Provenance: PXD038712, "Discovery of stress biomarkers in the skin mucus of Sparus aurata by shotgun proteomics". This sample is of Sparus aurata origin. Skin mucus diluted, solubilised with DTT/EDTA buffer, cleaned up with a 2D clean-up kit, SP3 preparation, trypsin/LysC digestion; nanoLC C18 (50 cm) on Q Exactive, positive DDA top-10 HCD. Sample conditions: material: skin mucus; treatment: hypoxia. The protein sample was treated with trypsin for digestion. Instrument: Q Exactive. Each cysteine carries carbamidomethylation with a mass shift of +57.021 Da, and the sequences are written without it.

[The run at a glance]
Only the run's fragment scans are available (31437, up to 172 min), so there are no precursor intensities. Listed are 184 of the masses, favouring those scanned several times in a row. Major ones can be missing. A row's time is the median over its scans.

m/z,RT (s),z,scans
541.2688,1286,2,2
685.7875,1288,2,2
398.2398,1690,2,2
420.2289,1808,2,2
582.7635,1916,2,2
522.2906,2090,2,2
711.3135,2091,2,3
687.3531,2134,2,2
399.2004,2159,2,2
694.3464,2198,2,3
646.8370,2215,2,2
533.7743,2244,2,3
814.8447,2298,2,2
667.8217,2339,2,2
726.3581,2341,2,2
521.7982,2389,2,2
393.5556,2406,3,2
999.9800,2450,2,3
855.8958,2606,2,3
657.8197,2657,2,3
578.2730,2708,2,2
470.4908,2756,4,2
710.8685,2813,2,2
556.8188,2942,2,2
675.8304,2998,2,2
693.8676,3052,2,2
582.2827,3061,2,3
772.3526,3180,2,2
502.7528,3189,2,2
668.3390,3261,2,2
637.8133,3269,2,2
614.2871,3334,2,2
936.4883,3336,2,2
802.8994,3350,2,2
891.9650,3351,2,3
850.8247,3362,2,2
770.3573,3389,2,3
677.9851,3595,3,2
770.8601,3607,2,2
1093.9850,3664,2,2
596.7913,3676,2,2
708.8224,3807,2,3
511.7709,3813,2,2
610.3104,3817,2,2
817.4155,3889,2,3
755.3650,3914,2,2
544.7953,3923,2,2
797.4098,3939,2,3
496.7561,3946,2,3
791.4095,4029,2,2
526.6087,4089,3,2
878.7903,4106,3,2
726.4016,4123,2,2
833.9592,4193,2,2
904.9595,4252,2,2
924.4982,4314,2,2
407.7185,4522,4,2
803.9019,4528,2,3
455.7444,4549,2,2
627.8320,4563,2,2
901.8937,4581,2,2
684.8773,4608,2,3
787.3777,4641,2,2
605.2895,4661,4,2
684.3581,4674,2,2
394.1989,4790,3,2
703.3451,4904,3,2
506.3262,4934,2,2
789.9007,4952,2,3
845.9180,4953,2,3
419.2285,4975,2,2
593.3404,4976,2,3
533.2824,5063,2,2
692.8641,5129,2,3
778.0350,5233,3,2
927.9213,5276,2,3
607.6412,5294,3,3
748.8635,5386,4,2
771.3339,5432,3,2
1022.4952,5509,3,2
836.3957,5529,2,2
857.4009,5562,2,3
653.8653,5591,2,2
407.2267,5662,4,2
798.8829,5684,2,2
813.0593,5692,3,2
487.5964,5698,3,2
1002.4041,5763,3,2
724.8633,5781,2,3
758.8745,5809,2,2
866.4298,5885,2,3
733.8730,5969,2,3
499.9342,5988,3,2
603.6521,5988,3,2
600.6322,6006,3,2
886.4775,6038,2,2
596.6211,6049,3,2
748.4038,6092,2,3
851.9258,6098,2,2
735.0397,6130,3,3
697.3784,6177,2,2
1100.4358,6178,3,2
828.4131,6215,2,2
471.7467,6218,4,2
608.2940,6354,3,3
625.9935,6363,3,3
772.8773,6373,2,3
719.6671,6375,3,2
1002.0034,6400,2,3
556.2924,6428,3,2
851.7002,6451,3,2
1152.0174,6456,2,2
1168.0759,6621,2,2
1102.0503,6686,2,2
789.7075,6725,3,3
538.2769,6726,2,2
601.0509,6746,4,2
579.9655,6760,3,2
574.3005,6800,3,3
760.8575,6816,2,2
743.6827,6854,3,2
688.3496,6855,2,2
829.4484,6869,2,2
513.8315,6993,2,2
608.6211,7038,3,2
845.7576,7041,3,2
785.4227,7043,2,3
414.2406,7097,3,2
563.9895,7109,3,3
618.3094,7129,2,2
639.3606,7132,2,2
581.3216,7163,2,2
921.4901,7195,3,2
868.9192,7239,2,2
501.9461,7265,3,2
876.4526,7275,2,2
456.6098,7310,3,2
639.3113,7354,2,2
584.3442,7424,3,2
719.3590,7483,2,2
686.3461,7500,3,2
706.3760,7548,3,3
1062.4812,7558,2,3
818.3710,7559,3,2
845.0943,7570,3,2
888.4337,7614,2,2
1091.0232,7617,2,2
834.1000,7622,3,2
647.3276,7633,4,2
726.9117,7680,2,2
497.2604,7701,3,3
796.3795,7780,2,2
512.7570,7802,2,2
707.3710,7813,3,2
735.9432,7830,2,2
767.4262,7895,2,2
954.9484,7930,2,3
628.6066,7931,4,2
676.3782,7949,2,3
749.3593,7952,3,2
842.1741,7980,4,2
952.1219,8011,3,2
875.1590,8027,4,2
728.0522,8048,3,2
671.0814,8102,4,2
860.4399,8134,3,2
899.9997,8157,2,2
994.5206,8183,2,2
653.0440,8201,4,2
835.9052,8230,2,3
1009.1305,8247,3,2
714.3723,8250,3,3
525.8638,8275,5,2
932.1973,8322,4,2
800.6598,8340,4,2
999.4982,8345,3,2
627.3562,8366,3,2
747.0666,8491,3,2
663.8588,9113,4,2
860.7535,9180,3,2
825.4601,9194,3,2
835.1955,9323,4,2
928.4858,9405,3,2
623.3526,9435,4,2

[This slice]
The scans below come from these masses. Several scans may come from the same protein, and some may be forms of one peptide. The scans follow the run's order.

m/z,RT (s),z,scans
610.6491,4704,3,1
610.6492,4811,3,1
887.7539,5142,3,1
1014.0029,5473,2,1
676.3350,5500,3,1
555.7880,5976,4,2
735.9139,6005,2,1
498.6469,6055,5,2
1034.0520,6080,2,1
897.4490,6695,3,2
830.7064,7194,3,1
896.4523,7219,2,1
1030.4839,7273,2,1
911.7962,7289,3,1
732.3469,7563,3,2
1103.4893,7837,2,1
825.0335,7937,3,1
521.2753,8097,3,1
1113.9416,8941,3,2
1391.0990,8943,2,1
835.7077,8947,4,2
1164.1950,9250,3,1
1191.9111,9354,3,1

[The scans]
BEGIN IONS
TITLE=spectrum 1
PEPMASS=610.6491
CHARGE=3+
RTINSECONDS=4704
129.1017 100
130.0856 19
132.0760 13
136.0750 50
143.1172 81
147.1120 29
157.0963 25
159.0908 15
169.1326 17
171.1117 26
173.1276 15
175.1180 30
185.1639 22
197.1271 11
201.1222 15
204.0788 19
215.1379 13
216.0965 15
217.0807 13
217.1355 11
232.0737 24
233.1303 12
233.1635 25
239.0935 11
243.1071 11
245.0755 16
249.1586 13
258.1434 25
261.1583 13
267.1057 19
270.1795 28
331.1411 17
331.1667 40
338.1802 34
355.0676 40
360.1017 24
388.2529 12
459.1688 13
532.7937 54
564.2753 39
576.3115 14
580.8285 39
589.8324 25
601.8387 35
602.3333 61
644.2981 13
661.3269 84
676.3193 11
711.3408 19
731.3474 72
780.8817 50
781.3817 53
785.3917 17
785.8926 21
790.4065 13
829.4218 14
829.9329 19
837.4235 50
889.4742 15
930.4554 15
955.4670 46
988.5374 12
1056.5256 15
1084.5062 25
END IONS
Annotation: 175.1180 [y1+ +R], 338.1802 [y2+ +Y], 564.2753 [y4+ +PE], 661.3269 [y5+ +P], 331.1667 [y5++], 731.3474 [y12++], 780.8817 [y13++ +V], 837.4235 [y14++ +L], 157.0963 [b2+ +GV], 270.1795 [b3+ +L], 1056.5256 [b10+], 644.2981 [y5-NH3+], 129.1017 [a2+], 136.0750 [imm. Y], 781.3817 [y13++ M+1]
Shortlist:
1) GVLVGEREDTLPPEYR, very strong, 99%
Source protein: Calpastatin (cast, A0A671UB68)

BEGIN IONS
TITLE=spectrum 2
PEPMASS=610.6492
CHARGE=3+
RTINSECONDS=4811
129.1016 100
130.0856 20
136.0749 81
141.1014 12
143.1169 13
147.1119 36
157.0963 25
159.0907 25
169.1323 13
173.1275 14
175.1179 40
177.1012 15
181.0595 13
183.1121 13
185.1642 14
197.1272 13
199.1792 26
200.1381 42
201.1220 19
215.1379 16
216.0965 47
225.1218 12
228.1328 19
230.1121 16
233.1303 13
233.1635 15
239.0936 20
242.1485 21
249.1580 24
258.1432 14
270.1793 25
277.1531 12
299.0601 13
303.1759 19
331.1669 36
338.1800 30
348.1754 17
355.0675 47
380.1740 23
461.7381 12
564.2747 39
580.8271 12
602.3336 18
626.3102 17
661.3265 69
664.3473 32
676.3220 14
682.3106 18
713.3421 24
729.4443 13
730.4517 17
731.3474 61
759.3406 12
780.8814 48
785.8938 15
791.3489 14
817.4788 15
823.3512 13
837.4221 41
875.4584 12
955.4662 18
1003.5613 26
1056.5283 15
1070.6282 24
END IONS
Same precursor as scan 1, but 2 min later. The peaks in common include scan 1's y1+, y2+, y4+, y5+, y5++, y12++, y13++ and y14++.
Annotation: 175.1179 [y1+ +R], 338.1800 [y2+ +Y], 564.2747 [y4+ +PE], 661.3265 [y5+ +P], 331.1669 [y5++], 875.4584 [y7+ +TL], 731.3474 [y12++], 780.8814 [y13++ +V], 837.4221 [y14++ +L], 157.0963 [b2+ +GV], 270.1793 [b3+ +L], 1056.5283 [b10+], 129.1016 [a2+], 197.1272 [int(TL-H2O)], 215.1379 [int(TL)], 136.0749 [imm. Y]
Shortlist:
1) GVLVGEREDTLPPEYR, very strong, 99%
Source protein: Calpastatin (cast, A0A671UB68)

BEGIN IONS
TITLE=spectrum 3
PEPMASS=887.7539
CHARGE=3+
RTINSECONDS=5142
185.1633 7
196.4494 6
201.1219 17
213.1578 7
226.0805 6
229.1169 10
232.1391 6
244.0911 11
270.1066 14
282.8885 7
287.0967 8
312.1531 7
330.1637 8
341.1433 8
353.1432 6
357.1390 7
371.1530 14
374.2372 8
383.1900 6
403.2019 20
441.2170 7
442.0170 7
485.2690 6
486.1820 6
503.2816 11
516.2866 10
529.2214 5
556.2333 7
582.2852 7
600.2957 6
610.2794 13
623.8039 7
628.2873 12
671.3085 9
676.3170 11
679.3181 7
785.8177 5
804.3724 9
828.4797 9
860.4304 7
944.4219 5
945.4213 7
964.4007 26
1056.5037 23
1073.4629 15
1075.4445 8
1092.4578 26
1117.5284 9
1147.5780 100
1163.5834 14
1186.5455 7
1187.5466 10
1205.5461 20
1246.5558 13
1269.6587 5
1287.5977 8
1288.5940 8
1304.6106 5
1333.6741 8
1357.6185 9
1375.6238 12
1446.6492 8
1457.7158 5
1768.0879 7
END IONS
Annotation: 232.1391 [y2+ +GR], 403.2019 [y4+ +GN], 516.2866 [y5+ +L], 676.3170 [y6+ +C], 804.3724 [y7+ +Q], 964.4007 [y8+ +C], 1092.4578 [y9+ +Q], 1205.5461 [y10+ +L], 1304.6106 [y11+ +V], 1357.6185 [b13+], 679.3181 [b13++], 371.1530 [int(PDAS)], 556.2333 [int(PDASGQ)]
Shortlist:
1) IGDTWTKPDASGQVLQCQCLGNGR, strong, 90%
Source protein: Fibronectin (FN1, A0A671XRQ1)

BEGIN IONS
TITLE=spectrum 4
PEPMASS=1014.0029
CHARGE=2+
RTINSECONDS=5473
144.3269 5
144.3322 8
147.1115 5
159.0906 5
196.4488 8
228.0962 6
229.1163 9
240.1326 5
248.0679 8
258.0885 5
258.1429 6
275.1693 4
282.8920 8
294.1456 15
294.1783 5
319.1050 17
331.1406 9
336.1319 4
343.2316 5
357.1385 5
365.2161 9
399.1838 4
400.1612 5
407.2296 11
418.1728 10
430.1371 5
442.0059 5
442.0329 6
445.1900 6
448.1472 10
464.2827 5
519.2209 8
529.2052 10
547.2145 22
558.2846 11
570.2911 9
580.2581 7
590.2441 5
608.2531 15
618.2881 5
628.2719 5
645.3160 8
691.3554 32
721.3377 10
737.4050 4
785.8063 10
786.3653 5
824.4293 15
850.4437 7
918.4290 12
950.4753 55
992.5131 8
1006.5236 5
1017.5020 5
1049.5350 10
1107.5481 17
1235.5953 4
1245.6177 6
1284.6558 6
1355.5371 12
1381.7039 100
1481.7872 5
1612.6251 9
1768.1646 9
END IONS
Annotation: 147.1115 [y1+ +K], 275.1693 [y2+ +Q], 558.2846 [y5+ +PAD], 645.3160 [y6+ +S], 918.4290 [y8+ +CL], 1017.5020 [y9+ +V], 1284.6558 [y12+ +PVA], 1381.7039 [y13+ +P], 691.3554 [y13++], 229.1163 [b2+ +VE], 547.2145 [b5+ +SCA], 258.1429 [y2-NH3+], 529.2052 [b5-H2O+], 628.2719 [b6-H2O+], 519.2209 [a5+], 294.1783 [int(VPP)], 319.1050 [int(SCA)], 331.1406 [int(CAV)], 365.2161 [int(AVPP)], 418.1728 [int(SCAV)], 448.1472 [int(ESCA)], 464.2827 [int(PPVAV)]
Shortlist:
1) VESCAVPPVAVCLSPADQK, very strong, 99%
Source protein: Calpastatin (cast, A0A671UB68)

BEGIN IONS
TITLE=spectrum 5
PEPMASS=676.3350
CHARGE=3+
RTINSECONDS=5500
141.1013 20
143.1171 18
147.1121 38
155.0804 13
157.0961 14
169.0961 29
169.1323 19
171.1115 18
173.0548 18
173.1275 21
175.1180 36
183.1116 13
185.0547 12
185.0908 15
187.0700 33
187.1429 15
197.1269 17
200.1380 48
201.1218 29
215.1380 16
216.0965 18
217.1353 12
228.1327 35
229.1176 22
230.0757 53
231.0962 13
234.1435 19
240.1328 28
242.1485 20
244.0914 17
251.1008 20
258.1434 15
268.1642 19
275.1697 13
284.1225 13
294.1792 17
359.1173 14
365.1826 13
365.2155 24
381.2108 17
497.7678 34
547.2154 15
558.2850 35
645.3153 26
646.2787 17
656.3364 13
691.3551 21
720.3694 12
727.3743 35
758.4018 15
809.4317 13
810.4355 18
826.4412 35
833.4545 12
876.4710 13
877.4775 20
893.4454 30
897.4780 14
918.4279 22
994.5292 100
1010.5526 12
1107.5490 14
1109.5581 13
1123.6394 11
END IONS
The same neutral mass as scan 4, at another charge and at about the same time. The peaks in common include that scan's b2+, b5+, y1+, y2+, y5+, y6+, y8+ and y13++.
Annotation: 147.1121 [y1+ +K], 275.1697 [y2+ +Q], 558.2850 [y5+ +PAD], 645.3153 [y6+ +S], 758.4018 [y7+ +L], 918.4279 [y8+ +C], 691.3551 [y13++], 229.1176 [b2+ +VE], 547.2154 [b5+ +SCA], 646.2787 [b6+ +V], 1109.5581 [b11+], 258.1434 [y2-NH3+], 201.1218 [a2+], 268.1642 [int(AVP)], 284.1225 [int(PAD)], 294.1792 [int(VPP)], 365.2155 [int(AVPP)]
Shortlist:
1) VESCAVPPVAVCLSPADQK, very strong, 99%
Source protein: Calpastatin (cast, A0A671UB68)

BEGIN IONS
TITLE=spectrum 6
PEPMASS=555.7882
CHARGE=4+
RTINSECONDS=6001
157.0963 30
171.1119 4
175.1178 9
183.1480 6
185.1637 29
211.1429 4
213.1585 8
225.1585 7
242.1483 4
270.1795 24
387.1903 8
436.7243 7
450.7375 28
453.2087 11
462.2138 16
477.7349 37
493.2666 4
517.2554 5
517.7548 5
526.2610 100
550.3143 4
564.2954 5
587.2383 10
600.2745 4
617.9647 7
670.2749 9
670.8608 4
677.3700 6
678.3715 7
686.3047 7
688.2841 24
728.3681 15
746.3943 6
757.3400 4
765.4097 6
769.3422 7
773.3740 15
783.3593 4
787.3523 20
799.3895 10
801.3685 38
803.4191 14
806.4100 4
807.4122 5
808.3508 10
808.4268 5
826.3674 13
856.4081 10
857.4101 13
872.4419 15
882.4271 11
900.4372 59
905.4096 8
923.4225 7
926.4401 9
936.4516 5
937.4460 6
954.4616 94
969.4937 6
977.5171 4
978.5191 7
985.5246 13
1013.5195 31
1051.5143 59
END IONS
Against scan 2, the neutral mass is about 390.20 Da heavier. Shared peaks include scan 2's b2+ and b3+. Shifted by that mass, divided by the ion's charge: that scan's y2+ to 728.3681 (y5+ here), y4+ to 954.4616 (y7+ here), y5+ to 1051.5143 (y8+ here), y5++ to 526.2610 (y8++ here), y12++ to 926.4401 (y15++ here).
Annotation: 728.3681 [y5+], 857.4101 [y6+ +E], 954.4616 [y7+ +P], 477.7349 [y7++], 1051.5143 [y8+ +P], 526.2610 [y8++], 926.4401 [y15++], 617.9647 [y15+++], 157.0963 [b2+ +GV], 270.1795 [b3+ +L], 936.4516 [y7-H2O+], 517.2554 [y8-H2O++], 183.1480 [int(LP-CO)], 185.1637 [int(VL-CO)], 211.1429 [int(LP)], 213.1585 [int(VL)], 517.7548 [y8-H2O++ M+1]
Shortlist:
1) GVLVGEREDTLPPEYRFDK, strong, 90%
Source protein: Calpastatin (cast, A0A671UB68)

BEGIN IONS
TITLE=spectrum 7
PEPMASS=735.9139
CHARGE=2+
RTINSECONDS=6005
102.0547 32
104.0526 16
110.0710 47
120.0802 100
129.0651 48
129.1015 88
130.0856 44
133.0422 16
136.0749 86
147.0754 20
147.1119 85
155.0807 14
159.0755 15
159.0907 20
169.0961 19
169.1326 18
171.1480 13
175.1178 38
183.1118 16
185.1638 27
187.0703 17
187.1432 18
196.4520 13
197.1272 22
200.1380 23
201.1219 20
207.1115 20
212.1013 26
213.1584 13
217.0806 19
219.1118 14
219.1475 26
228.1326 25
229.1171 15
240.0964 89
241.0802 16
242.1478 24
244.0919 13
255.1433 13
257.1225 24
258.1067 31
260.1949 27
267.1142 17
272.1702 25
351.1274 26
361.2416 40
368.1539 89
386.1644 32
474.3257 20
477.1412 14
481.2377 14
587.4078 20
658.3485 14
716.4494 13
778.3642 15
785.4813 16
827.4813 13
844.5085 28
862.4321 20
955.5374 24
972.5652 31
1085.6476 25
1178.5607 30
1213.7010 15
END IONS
Annotation: 147.1119 [y1+ +K], 260.1949 [y2+ +L], 361.2416 [y3+ +T], 474.3257 [y4+ +L], 587.4078 [y5+ +L], 716.4494 [y6+ +E], 844.5085 [y7+ +Q], 972.5652 [y8+ +Q], 1085.6476 [y9+ +L], 1213.7010 [y10+ +Q], 258.1067 [b2+ +EQ], 386.1644 [b3+ +Q], 129.1015 [y1-H2O+], 130.0856 [y1-NH3+], 827.4813 [y7-NH3+], 955.5374 [y8-NH3+], 240.0964 [b2-H2O+], 241.0802 [b2-NH3+], 368.1539 [b3-H2O+], 481.2377 [b4-H2O+], 102.0547 [a1+]
Shortlist:
1) EQQLQQELLTLK, very strong, 99%
Source protein: Histone deacetylase (HDAC4, A0A671XB71)

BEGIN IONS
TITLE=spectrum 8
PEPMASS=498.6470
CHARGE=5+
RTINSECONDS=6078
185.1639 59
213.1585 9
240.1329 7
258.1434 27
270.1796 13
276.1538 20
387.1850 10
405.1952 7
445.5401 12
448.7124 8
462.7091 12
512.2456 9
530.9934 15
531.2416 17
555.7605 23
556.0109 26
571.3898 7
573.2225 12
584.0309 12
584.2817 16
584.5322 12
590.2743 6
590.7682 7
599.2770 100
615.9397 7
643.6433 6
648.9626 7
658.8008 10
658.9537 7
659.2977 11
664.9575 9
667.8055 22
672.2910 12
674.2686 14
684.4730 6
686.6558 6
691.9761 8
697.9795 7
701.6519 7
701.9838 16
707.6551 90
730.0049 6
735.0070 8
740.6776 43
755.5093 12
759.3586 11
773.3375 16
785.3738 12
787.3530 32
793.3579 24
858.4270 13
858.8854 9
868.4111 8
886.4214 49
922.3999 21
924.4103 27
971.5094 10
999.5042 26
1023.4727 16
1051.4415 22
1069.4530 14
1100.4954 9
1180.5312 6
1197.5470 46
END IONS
Annotation: 276.1538 [y2+ +EK], 405.1952 [y3+ +E], 1100.4954 [y8+], 1197.5470 [y9+ +P], 599.2770 [y9++], 667.8055 [y10++ +H], 445.5401 [y10+++], 707.6551 [y17+++], 740.6776 [y18+++ +V], 270.1796 [b3+ +GVL], 258.1434 [y2-H2O+], 387.1850 [y3-H2O+], 590.2743 [y9-H2O++], 590.7682 [y9-NH3++], 658.8008 [y10-H2O++], 659.2977 [y10-NH3++], 1023.4727 [y16-H2O++], 185.1639 [int(VL-CO)], 213.1585 [int(VL)], 793.3579 [int(PNYRFD)]
Shortlist:
1) GVLVGERDDTIHPNYRFDEEK, strong, 90%
Source protein: Calpastatin (cast, A0A671UB68)

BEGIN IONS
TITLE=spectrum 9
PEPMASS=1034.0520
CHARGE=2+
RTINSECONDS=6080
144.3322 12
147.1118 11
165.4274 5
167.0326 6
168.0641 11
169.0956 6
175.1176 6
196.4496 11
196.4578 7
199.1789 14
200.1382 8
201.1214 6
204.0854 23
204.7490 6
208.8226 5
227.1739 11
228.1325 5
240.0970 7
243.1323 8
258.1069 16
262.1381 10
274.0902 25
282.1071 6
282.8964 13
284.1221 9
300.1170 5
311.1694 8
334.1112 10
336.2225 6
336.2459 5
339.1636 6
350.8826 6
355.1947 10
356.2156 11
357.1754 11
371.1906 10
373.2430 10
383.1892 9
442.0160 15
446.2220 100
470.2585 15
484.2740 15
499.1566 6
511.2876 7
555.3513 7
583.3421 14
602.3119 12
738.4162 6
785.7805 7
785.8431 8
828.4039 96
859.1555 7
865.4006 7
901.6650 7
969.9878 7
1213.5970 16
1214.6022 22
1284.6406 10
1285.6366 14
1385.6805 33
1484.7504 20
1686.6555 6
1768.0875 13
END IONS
Annotation: 147.1118 [y1+ +K], 262.1381 [y2+ +D], 446.2220 [y4+ +PS], 602.3119 [y6+ +GV], 828.4039 [y8+ +PE], 1213.5970 [y12+], 1284.6406 [y13+ +A], 1385.6805 [y14+ +T], 1484.7504 [y15+ +V], 227.1739 [b2+ +IL], 356.2156 [b3+ +E], 484.2740 [b4+ +Q], 583.3421 [b5+ +V], 199.1789 [a2+], 200.1382 [int(QV-CO)], 201.1214 [int(VT)], 228.1325 [int(QV)], 240.0970 [int(EQ-H2O)], 243.1323 [int(LE)], 258.1069 [int(EQ)], 282.1071 [int(PSD-H2O)], 284.1221 [int(PEG)], 300.1170 [int(PSD)], 339.1636 [int(EQV-H2O)], 357.1754 [int(EQV)], 371.1906 [int(LEQ)], 383.1892 [int(PEGV)], 470.2585 [int(LEQV)], 1214.6022 [y12+ M+1], 1285.6366 [y13+ M+1]
Shortlist:
1) ILEQVVTAGNTIPEGVPSDK, very strong, 99%
Source protein: Fibronectin (FN1, A0A671XRQ1)

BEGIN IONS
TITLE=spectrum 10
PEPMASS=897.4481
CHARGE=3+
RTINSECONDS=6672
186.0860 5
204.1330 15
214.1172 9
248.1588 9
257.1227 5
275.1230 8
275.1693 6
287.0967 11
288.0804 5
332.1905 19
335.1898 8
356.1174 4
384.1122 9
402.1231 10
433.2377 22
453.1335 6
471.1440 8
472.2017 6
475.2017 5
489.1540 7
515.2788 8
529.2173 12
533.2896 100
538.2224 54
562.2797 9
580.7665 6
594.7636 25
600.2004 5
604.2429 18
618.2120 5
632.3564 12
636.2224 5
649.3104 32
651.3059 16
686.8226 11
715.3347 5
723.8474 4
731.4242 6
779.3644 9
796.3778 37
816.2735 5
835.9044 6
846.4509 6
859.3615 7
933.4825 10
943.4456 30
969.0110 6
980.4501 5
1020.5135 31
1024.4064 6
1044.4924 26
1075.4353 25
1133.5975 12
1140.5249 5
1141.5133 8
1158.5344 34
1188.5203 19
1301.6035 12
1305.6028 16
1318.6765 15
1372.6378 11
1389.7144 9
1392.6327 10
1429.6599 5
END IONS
Annotation: 248.1588 [y2+ +TK], 335.1898 [y3+ +S], 533.2896 [y5+ +PT], 632.3564 [y6+ +V], 731.4242 [y7+ +V], 846.4509 [y8+ +D], 933.4825 [y9+ +S], 1020.5135 [y10+ +S], 1133.5975 [y11+ +L], 1318.6765 [y13+ +GQ], 1389.7144 [y14+ +A], 275.1230 [b2+ +HH], 475.2017 [b4+ +AE], 604.2429 [b5+ +E], 859.3615 [b8+ +PSA], 1075.4353 [b10+ +TD], 538.2224 [b10++], 1188.5203 [b11+ +L], 594.7636 [b11++], 1301.6035 [b12+ +L], 651.3059 [b12++], 1372.6378 [b13+ +A], 686.8226 [b13++], 1429.6599 [b14+ +G], 715.3347 [b14++], 779.3644 [b15++ +Q], 835.9044 [b16++ +L], 980.4501 [b19++ +SSD], 515.2788 [y5-H2O+], 529.2173 [b10-H2O++], 186.0860 [int(GQ)], 257.1227 [int(AGQ)], 472.2017 [int(PSATD)]
Shortlist:
1) HHAEEPSATDLLAGQLSSDVVPTSTK, very strong, 99%
Source protein: Calpastatin (cast, A0A671UB68)

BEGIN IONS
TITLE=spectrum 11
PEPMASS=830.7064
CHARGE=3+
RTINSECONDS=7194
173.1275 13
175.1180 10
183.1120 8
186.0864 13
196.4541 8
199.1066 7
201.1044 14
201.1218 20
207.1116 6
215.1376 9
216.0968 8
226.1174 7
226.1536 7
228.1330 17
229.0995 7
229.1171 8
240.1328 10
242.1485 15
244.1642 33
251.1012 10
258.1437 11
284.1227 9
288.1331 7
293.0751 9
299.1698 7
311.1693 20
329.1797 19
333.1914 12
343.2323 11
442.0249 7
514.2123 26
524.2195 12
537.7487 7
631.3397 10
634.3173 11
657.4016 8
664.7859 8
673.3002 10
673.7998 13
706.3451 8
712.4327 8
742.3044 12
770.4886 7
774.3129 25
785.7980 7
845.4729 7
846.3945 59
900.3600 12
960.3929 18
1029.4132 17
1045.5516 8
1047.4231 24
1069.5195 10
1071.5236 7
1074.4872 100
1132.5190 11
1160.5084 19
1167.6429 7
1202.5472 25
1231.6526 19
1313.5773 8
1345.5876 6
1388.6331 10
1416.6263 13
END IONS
Annotation: 333.1914 [y2+ +WK], 634.3173 [y5+ +SVD], 846.3945 [y7+ +PD], 1074.4872 [y9+ +PM], 537.7487 [y9++], 1202.5472 [y11+ +GA], 774.3129 [b6+], 960.3929 [b7+ +W], 1047.4231 [b8+ +S], 524.2195 [b8++], 1160.5084 [b9+ +L], 1345.5876 [b11+ +QG], 673.3002 [b11++], 1416.6263 [b12+ +A], 216.0968 [y3-NH3++], 1313.5773 [y12-NH3+], 1029.4132 [b8-H2O+], 664.7859 [b11-NH3++], 1132.5190 [a9+], 1388.6331 [a12+], 173.1275 [int(SL-CO)], 183.1120 [int(SL-H2O)], 186.0864 [int(QG)], 201.1044 [int(PM-CO)], 201.1218 [int(SL)], 226.1174 [int(GAP)], 229.0995 [int(PM)], 242.1485 [int(LQ)], 299.1698 [int(LQG)], 311.1693 [int(SLQ-H2O)], 329.1797 [int(SLQ)], 514.2123 [int(PDSVD)], 673.7998 [b11++ M+1]
Shortlist:
1) QRCEAEWSLQGAPMPDSVDWK, strong, 90%
Source protein: P1, F-box associated domain containing (nccrp1, A0A671WR23)

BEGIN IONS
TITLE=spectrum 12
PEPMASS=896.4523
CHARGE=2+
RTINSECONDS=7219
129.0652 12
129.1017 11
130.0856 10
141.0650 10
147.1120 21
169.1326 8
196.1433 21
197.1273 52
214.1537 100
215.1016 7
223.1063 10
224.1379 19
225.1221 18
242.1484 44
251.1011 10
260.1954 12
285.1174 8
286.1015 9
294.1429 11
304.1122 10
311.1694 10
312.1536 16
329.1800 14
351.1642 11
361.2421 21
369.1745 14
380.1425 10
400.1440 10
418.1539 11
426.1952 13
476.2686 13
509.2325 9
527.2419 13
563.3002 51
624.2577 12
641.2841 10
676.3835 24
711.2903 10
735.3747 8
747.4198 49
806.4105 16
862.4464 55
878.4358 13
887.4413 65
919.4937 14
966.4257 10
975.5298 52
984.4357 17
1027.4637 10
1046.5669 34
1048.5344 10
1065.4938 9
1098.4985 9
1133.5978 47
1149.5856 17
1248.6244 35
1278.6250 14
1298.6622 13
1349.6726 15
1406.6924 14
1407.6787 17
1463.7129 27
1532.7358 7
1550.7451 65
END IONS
Annotation: 147.1120 [y1+ +K], 260.1954 [y2+ +L], 361.2421 [y3+ +T], 476.2686 [y4+ +D], 563.3002 [y5+ +S], 676.3835 [y6+ +L], 747.4198 [y7+ +A], 862.4464 [y8+ +D], 975.5298 [y9+ +L], 1046.5669 [y10+ +A], 1133.5978 [y11+ +S], 1248.6244 [y12+ +D], 1349.6726 [y13+ +T], 1406.6924 [y14+ +G], 1463.7129 [y15+ +G], 1550.7451 [y16+ +S], 242.1484 [b2+ +QL], 329.1800 [b3+ +S], 129.1017 [y1-H2O+], 130.0856 [y1-NH3+], 1532.7358 [y16-H2O+], 224.1379 [b2-H2O+], 225.1221 [b2-NH3+], 311.1694 [b3-H2O+], 312.1536 [b3-NH3+], 369.1745 [b4-NH3+], 426.1952 [b5-NH3+], 527.2419 [b6-NH3+], 641.2841 [b7-H2O+], 1027.4637 [b11-H2O+], 1098.4985 [b12-H2O+], 214.1537 [a2+], 887.4413 [precursor-H2O++], 286.1015 [int(TDS-H2O)], 304.1122 [int(TDS)]
Shortlist:
1) QLSGGTDSALDALSDTLK, very strong, 99%
Source protein: Calpastatin (cast, A0A671UB68)

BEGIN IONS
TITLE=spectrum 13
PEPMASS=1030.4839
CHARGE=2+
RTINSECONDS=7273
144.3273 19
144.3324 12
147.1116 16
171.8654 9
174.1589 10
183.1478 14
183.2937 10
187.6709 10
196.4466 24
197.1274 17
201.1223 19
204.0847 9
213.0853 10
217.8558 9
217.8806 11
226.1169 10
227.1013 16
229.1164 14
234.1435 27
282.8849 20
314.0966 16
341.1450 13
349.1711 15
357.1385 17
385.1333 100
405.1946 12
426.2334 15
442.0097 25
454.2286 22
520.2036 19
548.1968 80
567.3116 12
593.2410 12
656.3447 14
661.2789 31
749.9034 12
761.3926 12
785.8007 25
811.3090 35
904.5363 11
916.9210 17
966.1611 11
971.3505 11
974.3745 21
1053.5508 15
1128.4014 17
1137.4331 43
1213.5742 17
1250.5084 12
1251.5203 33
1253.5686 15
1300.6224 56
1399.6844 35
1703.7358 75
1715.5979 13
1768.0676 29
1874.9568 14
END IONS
Annotation: 147.1116 [y1+ +K], 234.1435 [y2+ +S], 349.1711 [y3+ +D], 593.2410 [y5+ +DE], 811.3090 [y7+ +SM], 974.3745 [y8+ +Y], 1137.4331 [y9+ +Y], 1250.5084 [y10+ +L], 1703.7358 [y14+], 229.1164 [b2+ +DL], 201.1223 [a2+], 341.1450 [int(PEN)], 454.2286 [int(PENL)], 567.3116 [int(PENLL)]
Shortlist:
1) DLKPENLLYYSMDEDSK, strong, 90%
Source protein: Calcium/calmodulin dependent protein kinase I (CAMK1, A0A671W058)

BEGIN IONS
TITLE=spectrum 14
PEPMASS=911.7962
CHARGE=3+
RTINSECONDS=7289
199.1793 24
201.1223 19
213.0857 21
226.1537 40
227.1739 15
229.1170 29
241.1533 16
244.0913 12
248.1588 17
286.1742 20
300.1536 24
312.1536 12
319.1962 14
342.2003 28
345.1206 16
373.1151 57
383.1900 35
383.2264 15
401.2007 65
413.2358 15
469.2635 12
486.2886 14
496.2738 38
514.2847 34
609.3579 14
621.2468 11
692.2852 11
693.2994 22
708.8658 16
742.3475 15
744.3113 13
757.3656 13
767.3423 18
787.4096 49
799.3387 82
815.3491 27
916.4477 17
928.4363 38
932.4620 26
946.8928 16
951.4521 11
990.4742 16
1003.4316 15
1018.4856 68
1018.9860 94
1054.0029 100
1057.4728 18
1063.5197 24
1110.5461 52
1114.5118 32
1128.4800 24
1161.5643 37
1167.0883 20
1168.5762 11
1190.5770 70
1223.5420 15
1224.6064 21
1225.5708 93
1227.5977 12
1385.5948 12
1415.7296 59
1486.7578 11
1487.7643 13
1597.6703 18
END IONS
Annotation: 248.1588 [y2+ +TK], 319.1962 [y3+ +A], 951.4521 [y10+], 1190.5770 [y13+ +PAA], 1415.7296 [y15+ +PK], 1486.7578 [y16+ +A], 932.4620 [y19++ +FET], 1018.4856 [y21++ +GD], 1054.0029 [y22++ +A], 1110.5461 [y23++ +L], 1167.0883 [y24++ +L], 1224.6064 [y25++ +D], 286.1742 [b3+ +TAL], 401.2007 [b4+ +D], 514.2847 [b5+ +L], 383.1900 [b4-H2O+], 496.2738 [b5-H2O+], 609.3579 [b6-H2O+], 486.2886 [a5+], 244.0913 [int(AGD)], 300.1536 [int(ALD)], 342.2003 [int(LDL)], 413.2358 [int(ALDL)], 1018.9860 [y21++ M+1], 1487.7643 [y16+ M+1]
Shortlist:
1) TALDLLAGDFETAPKPAAAATSCAAATK, strong, 90%
Source protein: Calpastatin (cast, A0A671UB68)
Probably co-isolated: AYHEQLSVADITNACFEPANQMVK [z=3] - 742.3475 [b6+], 787.4096 [y7+], 916.4477 [y8+], 1063.5197 [y9+], 1114.5118 [b10+], 1223.5420 [y10+], 1227.5977 [b11+]

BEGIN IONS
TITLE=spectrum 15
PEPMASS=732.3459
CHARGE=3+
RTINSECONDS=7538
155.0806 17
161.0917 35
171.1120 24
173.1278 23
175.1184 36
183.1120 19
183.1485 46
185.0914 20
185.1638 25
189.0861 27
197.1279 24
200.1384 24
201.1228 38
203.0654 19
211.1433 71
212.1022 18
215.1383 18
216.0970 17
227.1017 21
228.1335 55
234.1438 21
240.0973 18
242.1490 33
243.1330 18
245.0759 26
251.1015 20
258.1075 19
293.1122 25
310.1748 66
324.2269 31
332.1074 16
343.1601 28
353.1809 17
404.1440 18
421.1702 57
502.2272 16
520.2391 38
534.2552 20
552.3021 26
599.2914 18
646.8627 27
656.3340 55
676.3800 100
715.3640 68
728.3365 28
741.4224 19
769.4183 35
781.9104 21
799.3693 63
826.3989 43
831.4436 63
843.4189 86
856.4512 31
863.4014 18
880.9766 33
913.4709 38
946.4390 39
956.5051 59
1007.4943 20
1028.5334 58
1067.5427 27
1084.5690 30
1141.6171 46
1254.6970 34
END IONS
Annotation: 310.1748 [y2+ +YK], 552.3021 [y4+ +EI], 715.3640 [y5+ +Y], 843.4189 [y6+ +Q], 956.5051 [y7+ +I], 1084.5690 [y8+ +Q], 189.0861 [b2+ +TS], 826.3989 [y6-NH3+], 1067.5427 [y8-NH3+], 421.1702 [b4-H2O+], 520.2391 [b5-H2O+], 161.0917 [a2+], 332.1074 [int(SDE)], 534.2552 [int(IQYE)]
Shortlist:
1) TSYSVLSDEEQIQYEIYK, strong, 90%
Source protein: Cathepsin B (CTSB, A0A671UWB0)

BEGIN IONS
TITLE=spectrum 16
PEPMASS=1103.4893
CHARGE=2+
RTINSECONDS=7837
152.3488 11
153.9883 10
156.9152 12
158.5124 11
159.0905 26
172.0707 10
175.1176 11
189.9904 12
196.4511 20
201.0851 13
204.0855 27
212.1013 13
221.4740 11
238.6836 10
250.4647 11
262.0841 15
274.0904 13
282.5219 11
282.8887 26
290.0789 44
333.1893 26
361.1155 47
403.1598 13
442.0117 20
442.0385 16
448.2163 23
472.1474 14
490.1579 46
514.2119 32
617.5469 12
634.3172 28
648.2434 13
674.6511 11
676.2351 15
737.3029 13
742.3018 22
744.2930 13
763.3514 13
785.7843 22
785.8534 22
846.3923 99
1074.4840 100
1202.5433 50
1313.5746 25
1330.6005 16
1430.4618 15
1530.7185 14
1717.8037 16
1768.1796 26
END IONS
Relative to scan 11, this peptide measures about 284.13 Da lighter. Recurring here: that scan's y2+, y5+, y7+, y9+ and y11+.
Annotation: 333.1893 [y2+ +WK], 448.2163 [y3+ +D], 634.3172 [y5+ +SV], 846.3923 [y7+ +PD], 1074.4840 [y9+ +PM], 1202.5433 [y11+ +GA], 1330.6005 [y12+ +Q], 1530.7185 [y14+ +SL], 290.0789 [b2+ +CE], 361.1155 [b3+ +A], 490.1579 [b4+ +E], 676.2351 [b5+ +W], 1313.5746 [y12-NH3+], 472.1474 [b4-H2O+], 262.0841 [a2+], 648.2434 [a5+], 201.0851 [int(EA)], 403.1598 [int(EWS)], 514.2119 [int(PDSVD)], 159.0905 [imm. W]
Shortlist:
1) CEAEWSLQGAPMPDSVDWK, strong, 90%
Source protein: P1, F-box associated domain containing (nccrp1, A0A671WR23)

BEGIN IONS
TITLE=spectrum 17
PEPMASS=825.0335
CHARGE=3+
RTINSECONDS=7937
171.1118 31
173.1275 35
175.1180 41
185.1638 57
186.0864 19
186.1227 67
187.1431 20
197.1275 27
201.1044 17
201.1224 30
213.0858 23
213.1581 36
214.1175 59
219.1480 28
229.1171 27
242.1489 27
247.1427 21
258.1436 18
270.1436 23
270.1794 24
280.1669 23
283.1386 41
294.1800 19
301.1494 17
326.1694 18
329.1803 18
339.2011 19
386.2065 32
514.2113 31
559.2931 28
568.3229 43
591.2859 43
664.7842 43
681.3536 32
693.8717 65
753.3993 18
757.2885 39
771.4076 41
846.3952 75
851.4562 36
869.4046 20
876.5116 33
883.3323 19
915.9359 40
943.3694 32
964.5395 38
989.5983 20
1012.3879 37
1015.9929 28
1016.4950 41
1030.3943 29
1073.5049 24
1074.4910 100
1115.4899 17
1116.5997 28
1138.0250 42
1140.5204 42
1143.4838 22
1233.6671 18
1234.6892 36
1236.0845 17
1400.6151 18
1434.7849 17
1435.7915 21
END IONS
Against scan 11, this peptide measures about 17.02 Da lighter. Shared peaks include scan 11's y7+ and y9+. Moved by the same mass, divided by the ion's charge: that scan's b6+ to 757.2885, b7+ to 943.3694, b8+ to 1030.3943, b9+ to 1143.4838, b11++ to 664.7842.
Annotation: 846.3952 [y7+], 1074.4910 [y9+ +PM], 757.2885 [b6+], 943.3694 [b7+ +W], 1030.3943 [b8+ +S], 1143.4838 [b9+ +L], 664.7842 [b11++ +QG], 1012.3879 [b8-H2O+], 1115.4899 [a9+]
Shortlist:
1) (-17.03)-QRCEAEWSLQGAPMPDSVDWK, strong, 90%
Source protein: P1, F-box associated domain containing (nccrp1, A0A671WR23)

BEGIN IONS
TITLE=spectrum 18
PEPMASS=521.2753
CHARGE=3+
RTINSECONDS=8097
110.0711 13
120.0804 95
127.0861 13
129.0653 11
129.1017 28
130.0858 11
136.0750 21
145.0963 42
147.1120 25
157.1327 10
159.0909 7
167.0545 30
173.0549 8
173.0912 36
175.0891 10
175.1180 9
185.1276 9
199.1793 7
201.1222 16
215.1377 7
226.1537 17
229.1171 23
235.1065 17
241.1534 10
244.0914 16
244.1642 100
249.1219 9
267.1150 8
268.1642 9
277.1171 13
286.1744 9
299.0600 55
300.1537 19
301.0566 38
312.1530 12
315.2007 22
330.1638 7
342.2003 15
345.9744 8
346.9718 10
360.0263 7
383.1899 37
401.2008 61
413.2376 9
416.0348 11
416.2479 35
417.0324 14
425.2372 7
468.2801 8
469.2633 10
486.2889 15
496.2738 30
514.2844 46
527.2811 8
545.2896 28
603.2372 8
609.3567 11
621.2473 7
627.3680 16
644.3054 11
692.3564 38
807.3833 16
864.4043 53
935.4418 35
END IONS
Against scan 14, the neutral mass is about 1171.56 Da lighter. The peaks in common include that scan's b3+, b4+ and b5+. Shifted by that mass: that scan's y15+ to 244.1642 (y2+ here), y16+ to 315.2007 (y3+ here).
Annotation: 147.1120 [y1+ +K], 244.1642 [y2+ +P], 315.2007 [y3+ +A], 416.2479 [y4+ +T], 545.2896 [y5+ +E], 692.3564 [y6+ +F], 807.3833 [y7+ +D], 864.4043 [y8+ +G], 935.4418 [y9+ +A], 173.0912 [b2+ +TA], 286.1744 [b3+ +L], 401.2008 [b4+ +D], 514.2844 [b5+ +L], 627.3680 [b6+ +L], 129.1017 [y1-H2O+], 130.0858 [y1-NH3+], 226.1537 [y2-H2O+], 527.2811 [y5-H2O+], 268.1642 [b3-H2O+], 383.1899 [b4-H2O+], 496.2738 [b5-H2O+], 609.3567 [b6-H2O+], 145.0963 [a2+], 486.2889 [a5+], 129.0653 [int(AG)], 157.1327 [int(AL-CO)], 173.0549 [int(GD)], 185.1276 [int(AL)], 201.1222 [int(LD-CO)], 229.1171 [int(LD)], 244.0914 [int(AGD)], 249.1219 [int(FE-CO)], 277.1171 [int(FE)], 300.1537 [int(ALD)], 342.2003 [int(LDL)], 413.2376 [int(ALDL)], 120.0804 [imm. F]
Shortlist:
1) TALDLLAGDFETAPK, very strong, 99%
Source protein: Calpastatin (cast, A0A671UB68)

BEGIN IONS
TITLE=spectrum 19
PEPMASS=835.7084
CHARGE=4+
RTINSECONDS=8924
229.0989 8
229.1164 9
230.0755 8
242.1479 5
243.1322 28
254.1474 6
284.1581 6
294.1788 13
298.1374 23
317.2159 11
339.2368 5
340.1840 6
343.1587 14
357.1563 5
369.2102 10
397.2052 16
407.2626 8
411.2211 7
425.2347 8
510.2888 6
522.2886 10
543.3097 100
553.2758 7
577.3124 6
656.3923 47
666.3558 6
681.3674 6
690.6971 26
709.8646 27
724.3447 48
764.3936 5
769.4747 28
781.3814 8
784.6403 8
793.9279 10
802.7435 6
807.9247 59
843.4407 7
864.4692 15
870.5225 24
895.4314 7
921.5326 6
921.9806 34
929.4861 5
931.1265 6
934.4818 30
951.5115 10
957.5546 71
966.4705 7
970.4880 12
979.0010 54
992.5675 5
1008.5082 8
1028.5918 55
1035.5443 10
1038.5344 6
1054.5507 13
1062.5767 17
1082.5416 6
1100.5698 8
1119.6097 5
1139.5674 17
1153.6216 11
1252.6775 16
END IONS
Annotation: 317.2159 [y3+ +AVK], 543.3097 [y5+ +PE], 656.3923 [y6+ +L], 769.4747 [y7+ +L], 870.5225 [y8+ +T], 957.5546 [y9+ +S], 1028.5918 [y10+ +A], 243.1322 [b2+ +LE], 340.1840 [b3+ +P], 966.4705 [b9+], 254.1474 [int(GPV)], 294.1788 [int(PPV)], 298.1374 [int(PEA)], 339.2368 [int(PLK)], 343.1587 [int(LDN)], 357.1563 [int(PMAG)], 397.2052 [int(PEAV)], 407.2626 [int(PPVL)], 411.2211 [int(LPEA)], 425.2347 [int(PVLD)], 522.2886 [int(PPVLD)], 553.2758 [int(PMAGPV)]
Shortlist:
1) LEPPVLDSDPLKPMAGPVLDNLASTLLPEAVK, strong, 90%
Source protein: Calpastatin (cast, A0A671UB68)

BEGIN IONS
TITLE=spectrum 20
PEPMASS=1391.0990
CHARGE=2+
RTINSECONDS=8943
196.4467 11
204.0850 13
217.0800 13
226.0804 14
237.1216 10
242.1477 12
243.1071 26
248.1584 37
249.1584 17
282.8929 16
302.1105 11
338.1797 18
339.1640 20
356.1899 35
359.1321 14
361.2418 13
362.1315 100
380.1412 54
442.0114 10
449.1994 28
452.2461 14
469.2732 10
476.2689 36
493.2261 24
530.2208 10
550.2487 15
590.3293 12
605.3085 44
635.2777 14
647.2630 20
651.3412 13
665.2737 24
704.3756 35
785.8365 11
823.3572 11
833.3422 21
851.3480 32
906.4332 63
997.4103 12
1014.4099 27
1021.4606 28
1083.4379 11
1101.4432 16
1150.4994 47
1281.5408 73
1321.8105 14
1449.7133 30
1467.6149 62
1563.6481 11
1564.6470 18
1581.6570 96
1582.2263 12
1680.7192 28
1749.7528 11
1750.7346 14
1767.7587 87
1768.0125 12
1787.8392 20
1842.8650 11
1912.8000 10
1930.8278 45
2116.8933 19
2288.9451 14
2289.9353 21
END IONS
Annotation: 248.1584 [y2+ +TK], 361.2418 [y3+ +L], 476.2689 [y4+ +D], 605.3085 [y5+ +E], 704.3756 [y6+ +V], 906.4332 [y8+ +SD], 1021.4606 [y9+ +D], 1150.4994 [y10+ +E], 1281.5408 [y11+ +M], 1467.6149 [y12+ +W], 1581.6570 [y13+ +N], 1680.7192 [y14+ +V], 1767.7587 [y15+ +S], 1930.8278 [y16+ +Y], 2116.8933 [y17+ +W], 2288.9451 [y19+ +GD], 217.0800 [b2+ +DT], 380.1412 [b3+ +Y], 493.2261 [b4+ +L], 550.2487 [b5+ +G], 665.2737 [b6+ +D], 851.3480 [b7+ +W], 1014.4099 [b8+ +Y], 1101.4432 [b9+ +S], 1563.6481 [y13-H2O+], 1564.6470 [y13-NH3+], 1749.7528 [y15-H2O+], 1750.7346 [y15-NH3+], 1912.8000 [y16-H2O+], 362.1315 [b3-H2O+], 647.2630 [b6-H2O+], 833.3422 [b7-H2O+], 1083.4379 [b9-H2O+], 823.3572 [a7+], 302.1105 [int(DW)], 359.1321 [int(GDW)], 449.1994 [int(YLGD)], 2289.9353 [y19+ M+1]
Shortlist:
1) DTYLGDWYSVNWMEDSDVEDLTK, very strong, 99%
Source protein: Legumain (LGMN, A0A671XDK9)

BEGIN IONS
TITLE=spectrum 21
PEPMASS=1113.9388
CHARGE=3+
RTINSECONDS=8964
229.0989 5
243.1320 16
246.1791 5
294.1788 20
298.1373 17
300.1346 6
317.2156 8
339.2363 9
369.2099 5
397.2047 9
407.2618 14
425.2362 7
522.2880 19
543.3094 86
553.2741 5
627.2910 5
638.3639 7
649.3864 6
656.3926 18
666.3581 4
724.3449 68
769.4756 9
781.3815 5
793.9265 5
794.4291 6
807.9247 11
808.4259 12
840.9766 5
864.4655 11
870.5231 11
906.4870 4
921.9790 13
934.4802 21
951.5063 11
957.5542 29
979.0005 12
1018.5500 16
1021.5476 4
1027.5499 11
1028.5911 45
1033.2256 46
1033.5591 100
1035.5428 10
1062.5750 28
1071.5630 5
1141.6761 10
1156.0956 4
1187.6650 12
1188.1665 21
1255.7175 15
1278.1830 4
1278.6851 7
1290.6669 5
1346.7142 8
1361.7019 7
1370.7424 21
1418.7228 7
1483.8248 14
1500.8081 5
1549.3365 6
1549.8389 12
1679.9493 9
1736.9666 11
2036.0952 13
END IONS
The same neutral mass as scan 19, at another charge. Recurring here: scan 19's b2+, y3+, y5+, y6+, y7+, y8+, y9+ and y10+.
Annotation: 246.1791 [y2+ +VK], 317.2156 [y3+ +A], 543.3094 [y5+ +PE], 656.3926 [y6+ +L], 769.4756 [y7+ +L], 870.5231 [y8+ +T], 957.5542 [y9+ +S], 1028.5911 [y10+ +A], 1141.6761 [y11+ +L], 1255.7175 [y12+ +N], 1370.7424 [y13+ +D], 1483.8248 [y14+ +L], 1679.9493 [y16+ +PV], 1736.9666 [y17+ +G], 2036.0952 [y20+ +PMA], 1018.5500 [y20++], 1187.6650 [y23++ +PLK], 1500.8081 [y29++], 1549.3365 [y30++ +P], 1033.2256 [y30+++], 243.1320 [b2+ +LE], 649.3864 [b6+], 294.1788 [int(PPV)], 298.1373 [int(PEA)], 300.1346 [int(PMA)], 339.2363 [int(PLK)], 397.2047 [int(PEAV)], 407.2618 [int(PPVL)], 425.2362 [int(PVLD)], 522.2880 [int(PPVLD)], 553.2741 [int(PMAGPV)], 627.2910 [int(PVLDSD)], 638.3639 [int(PLKPMA)], 1033.5591 [y30+++ M+1], 1188.1665 [y23++ M+1], 1549.8389 [y30++ M+1]
Shortlist:
1) LEPPVLDSDPLKPMAGPVLDNLASTLLPEAVK, very strong, 99%
Source protein: Calpastatin (cast, A0A671UB68)

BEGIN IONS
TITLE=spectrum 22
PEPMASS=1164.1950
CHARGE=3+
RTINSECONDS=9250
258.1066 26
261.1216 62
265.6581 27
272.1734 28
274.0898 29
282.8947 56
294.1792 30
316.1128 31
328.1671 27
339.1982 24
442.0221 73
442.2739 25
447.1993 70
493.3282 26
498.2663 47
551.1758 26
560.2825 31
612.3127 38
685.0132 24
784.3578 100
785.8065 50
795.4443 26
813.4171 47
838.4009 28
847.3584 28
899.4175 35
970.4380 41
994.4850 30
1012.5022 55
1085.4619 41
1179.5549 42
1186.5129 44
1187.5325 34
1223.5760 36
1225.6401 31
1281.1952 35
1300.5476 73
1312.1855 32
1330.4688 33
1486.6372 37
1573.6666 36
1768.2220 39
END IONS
Annotation: 294.1792 [y2+ +FK], 498.2663 [y4+ +GF], 612.3127 [y5+ +N], 784.3578 [y7+ +GD], 970.4380 [y8+ +W], 1085.4619 [y9+ +D], 1186.5129 [y10+ +T], 1300.5476 [y11+ +N], 1486.6372 [y12+ +W], 1573.6666 [y13+ +S], 1012.5022 [b10+], 838.4009 [b8-H2O+], 994.4850 [b10-H2O+], 258.1066 [int(EAG)], 316.1128 [int(GEE)], 447.1993 [int(PYW)], 560.2825 [int(PYWL)]
Shortlist:
1) ILGWGEEAGVPYWLCANSWNTDWGDNGFFK at M+1, strong, 90%
Source protein: Cathepsin B (CTSB, A0A671UWB0)

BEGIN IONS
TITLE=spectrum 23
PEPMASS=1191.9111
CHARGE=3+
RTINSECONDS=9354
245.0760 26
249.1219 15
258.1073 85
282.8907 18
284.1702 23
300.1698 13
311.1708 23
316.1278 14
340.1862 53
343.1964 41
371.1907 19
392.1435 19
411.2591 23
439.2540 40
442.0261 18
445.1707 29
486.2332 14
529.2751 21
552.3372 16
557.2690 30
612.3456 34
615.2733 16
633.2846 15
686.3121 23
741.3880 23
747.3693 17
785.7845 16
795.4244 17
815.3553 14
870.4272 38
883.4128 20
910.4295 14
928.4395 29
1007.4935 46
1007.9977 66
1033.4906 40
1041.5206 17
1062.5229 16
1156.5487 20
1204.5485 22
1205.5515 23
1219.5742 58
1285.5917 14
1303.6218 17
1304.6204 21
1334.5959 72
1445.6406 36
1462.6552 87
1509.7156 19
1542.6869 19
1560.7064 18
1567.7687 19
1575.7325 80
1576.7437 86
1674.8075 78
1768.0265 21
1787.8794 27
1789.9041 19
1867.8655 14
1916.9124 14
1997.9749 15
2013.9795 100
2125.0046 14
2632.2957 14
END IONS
Annotation: 284.1702 [y2+ +HK], 612.3456 [y5+ +SQL], 741.3880 [y6+ +E], 870.4272 [y7+ +E], 1033.4906 [y8+ +Y], 1219.5742 [y9+ +W], 1334.5959 [y10+ +D], 1462.6552 [y11+ +Q], 1575.7325 [y12+ +I], 1674.8075 [y13+ +V], 1787.8794 [y14+ +I], 1916.9124 [y15+ +E], 2013.9795 [y16+ +P], 1007.4935 [y16++], 258.1073 [b3+ +AEG], 371.1907 [b4+ +L], 557.2690 [b5+ +W], 686.3121 [b6+ +E], 815.3553 [b7+ +E], 928.4395 [b8+ +L], 1041.5206 [b9+ +L], 1156.5487 [b10+ +D], 1285.5917 [b11+ +E], 1560.7064 [b13+ +FQ], 1445.6406 [y11-NH3+], 2125.0046 [y17-NH3+], 1062.5229 [y17-H2O++], 910.4295 [b8-H2O+], 343.1964 [a4+], 529.2751 [a5+], 245.0760 [int(DE)], 300.1698 [int(LW)], 316.1278 [int(WE)], 340.1862 [int(PEI)], 392.1435 [int(DEF)], 439.2540 [int(PEIV)], 445.1707 [int(WEE)], 486.2332 [int(EGLW)], 552.3372 [int(PEIVI)], 1007.9977 [y16++ M+1], 1576.7437 [y12+ M+1]
Shortlist:
1) AEGLWEELLDEFQPEIVIQDWYEESQLHK, very strong, 99%
Source protein: P1, F-box associated domain containing (nccrp1, A0A671WR23)

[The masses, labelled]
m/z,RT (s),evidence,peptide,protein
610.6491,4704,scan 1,GVLVGEREDTLPPEYR,cast
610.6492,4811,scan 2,GVLVGEREDTLPPEYR,cast
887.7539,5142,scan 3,IGDTWTKPDASGQVLQCQCLGNGR,FN1
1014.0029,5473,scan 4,VESCAVPPVAVCLSPADQK,cast
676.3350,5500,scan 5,VESCAVPPVAVCLSPADQK,cast
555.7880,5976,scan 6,GVLVGEREDTLPPEYRFDK,cast
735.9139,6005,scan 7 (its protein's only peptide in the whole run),EQQLQQELLTLK,HDAC4 (rests on one peptide)
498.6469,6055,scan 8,GVLVGERDDTIHPNYRFDEEK,cast
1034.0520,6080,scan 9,ILEQVVTAGNTIPEGVPSDK,FN1
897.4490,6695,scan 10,HHAEEPSATDLLAGQLSSDVVPTSTK,cast
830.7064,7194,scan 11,QRCEAEWSLQGAPMPDSVDWK,nccrp1
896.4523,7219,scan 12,QLSGGTDSALDALSDTLK,cast
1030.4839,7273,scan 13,DLKPENLLYYSMDEDSK,CAMK1
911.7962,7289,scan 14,TALDLLAGDFETAPKPAAAATSCAAATK,cast
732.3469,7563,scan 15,TSYSVLSDEEQIQYEIYK,CTSB
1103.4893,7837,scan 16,CEAEWSLQGAPMPDSVDWK,nccrp1
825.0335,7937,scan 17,(-17.03)-QRCEAEWSLQGAPMPDSVDWK,nccrp1
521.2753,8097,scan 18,TALDLLAGDFETAPK,cast
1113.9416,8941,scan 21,LEPPVLDSDPLKPMAGPVLDNLASTLLPEAVK,cast
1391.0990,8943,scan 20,DTYLGDWYSVNWMEDSDVEDLTK,LGMN
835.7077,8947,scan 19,LEPPVLDSDPLKPMAGPVLDNLASTLLPEAVK,cast
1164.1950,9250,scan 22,ILGWGEEAGVPYWLCANSWNTDWGDNGFFK at M+1,CTSB
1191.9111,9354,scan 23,AEGLWEELLDEFQPEIVIQDWYEESQLHK,nccrp1

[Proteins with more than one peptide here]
- Scans 1, 2, 4, 5, 6, 8, 10, 12, 14, 18, 19 and 21: 9 peptides of Calpastatin (cast, A0A671UB68). These scans cover residues 402-422, 496-514, 746-764, 849-866, 937-996 and 1015-1040 of its 1045 residues.
- Scans 3 and 9: 2 peptides of Fibronectin (FN1, A0A671XRQ1). These scans cover residues 239-262 and 2244-2263 of its 2443 residues.
- Scans 11, 16, 17 and 23: 3 peptides of P1, F-box associated domain containing (nccrp1, A0A671WR23). These scans cover residues 8-28 and 119-147 of its 233 residues.
- Scans 15 and 22: 2 peptides of Cathepsin B (CTSB, A0A671UWB0). These scans cover residues 227-244 and 281-310 of its 330 residues.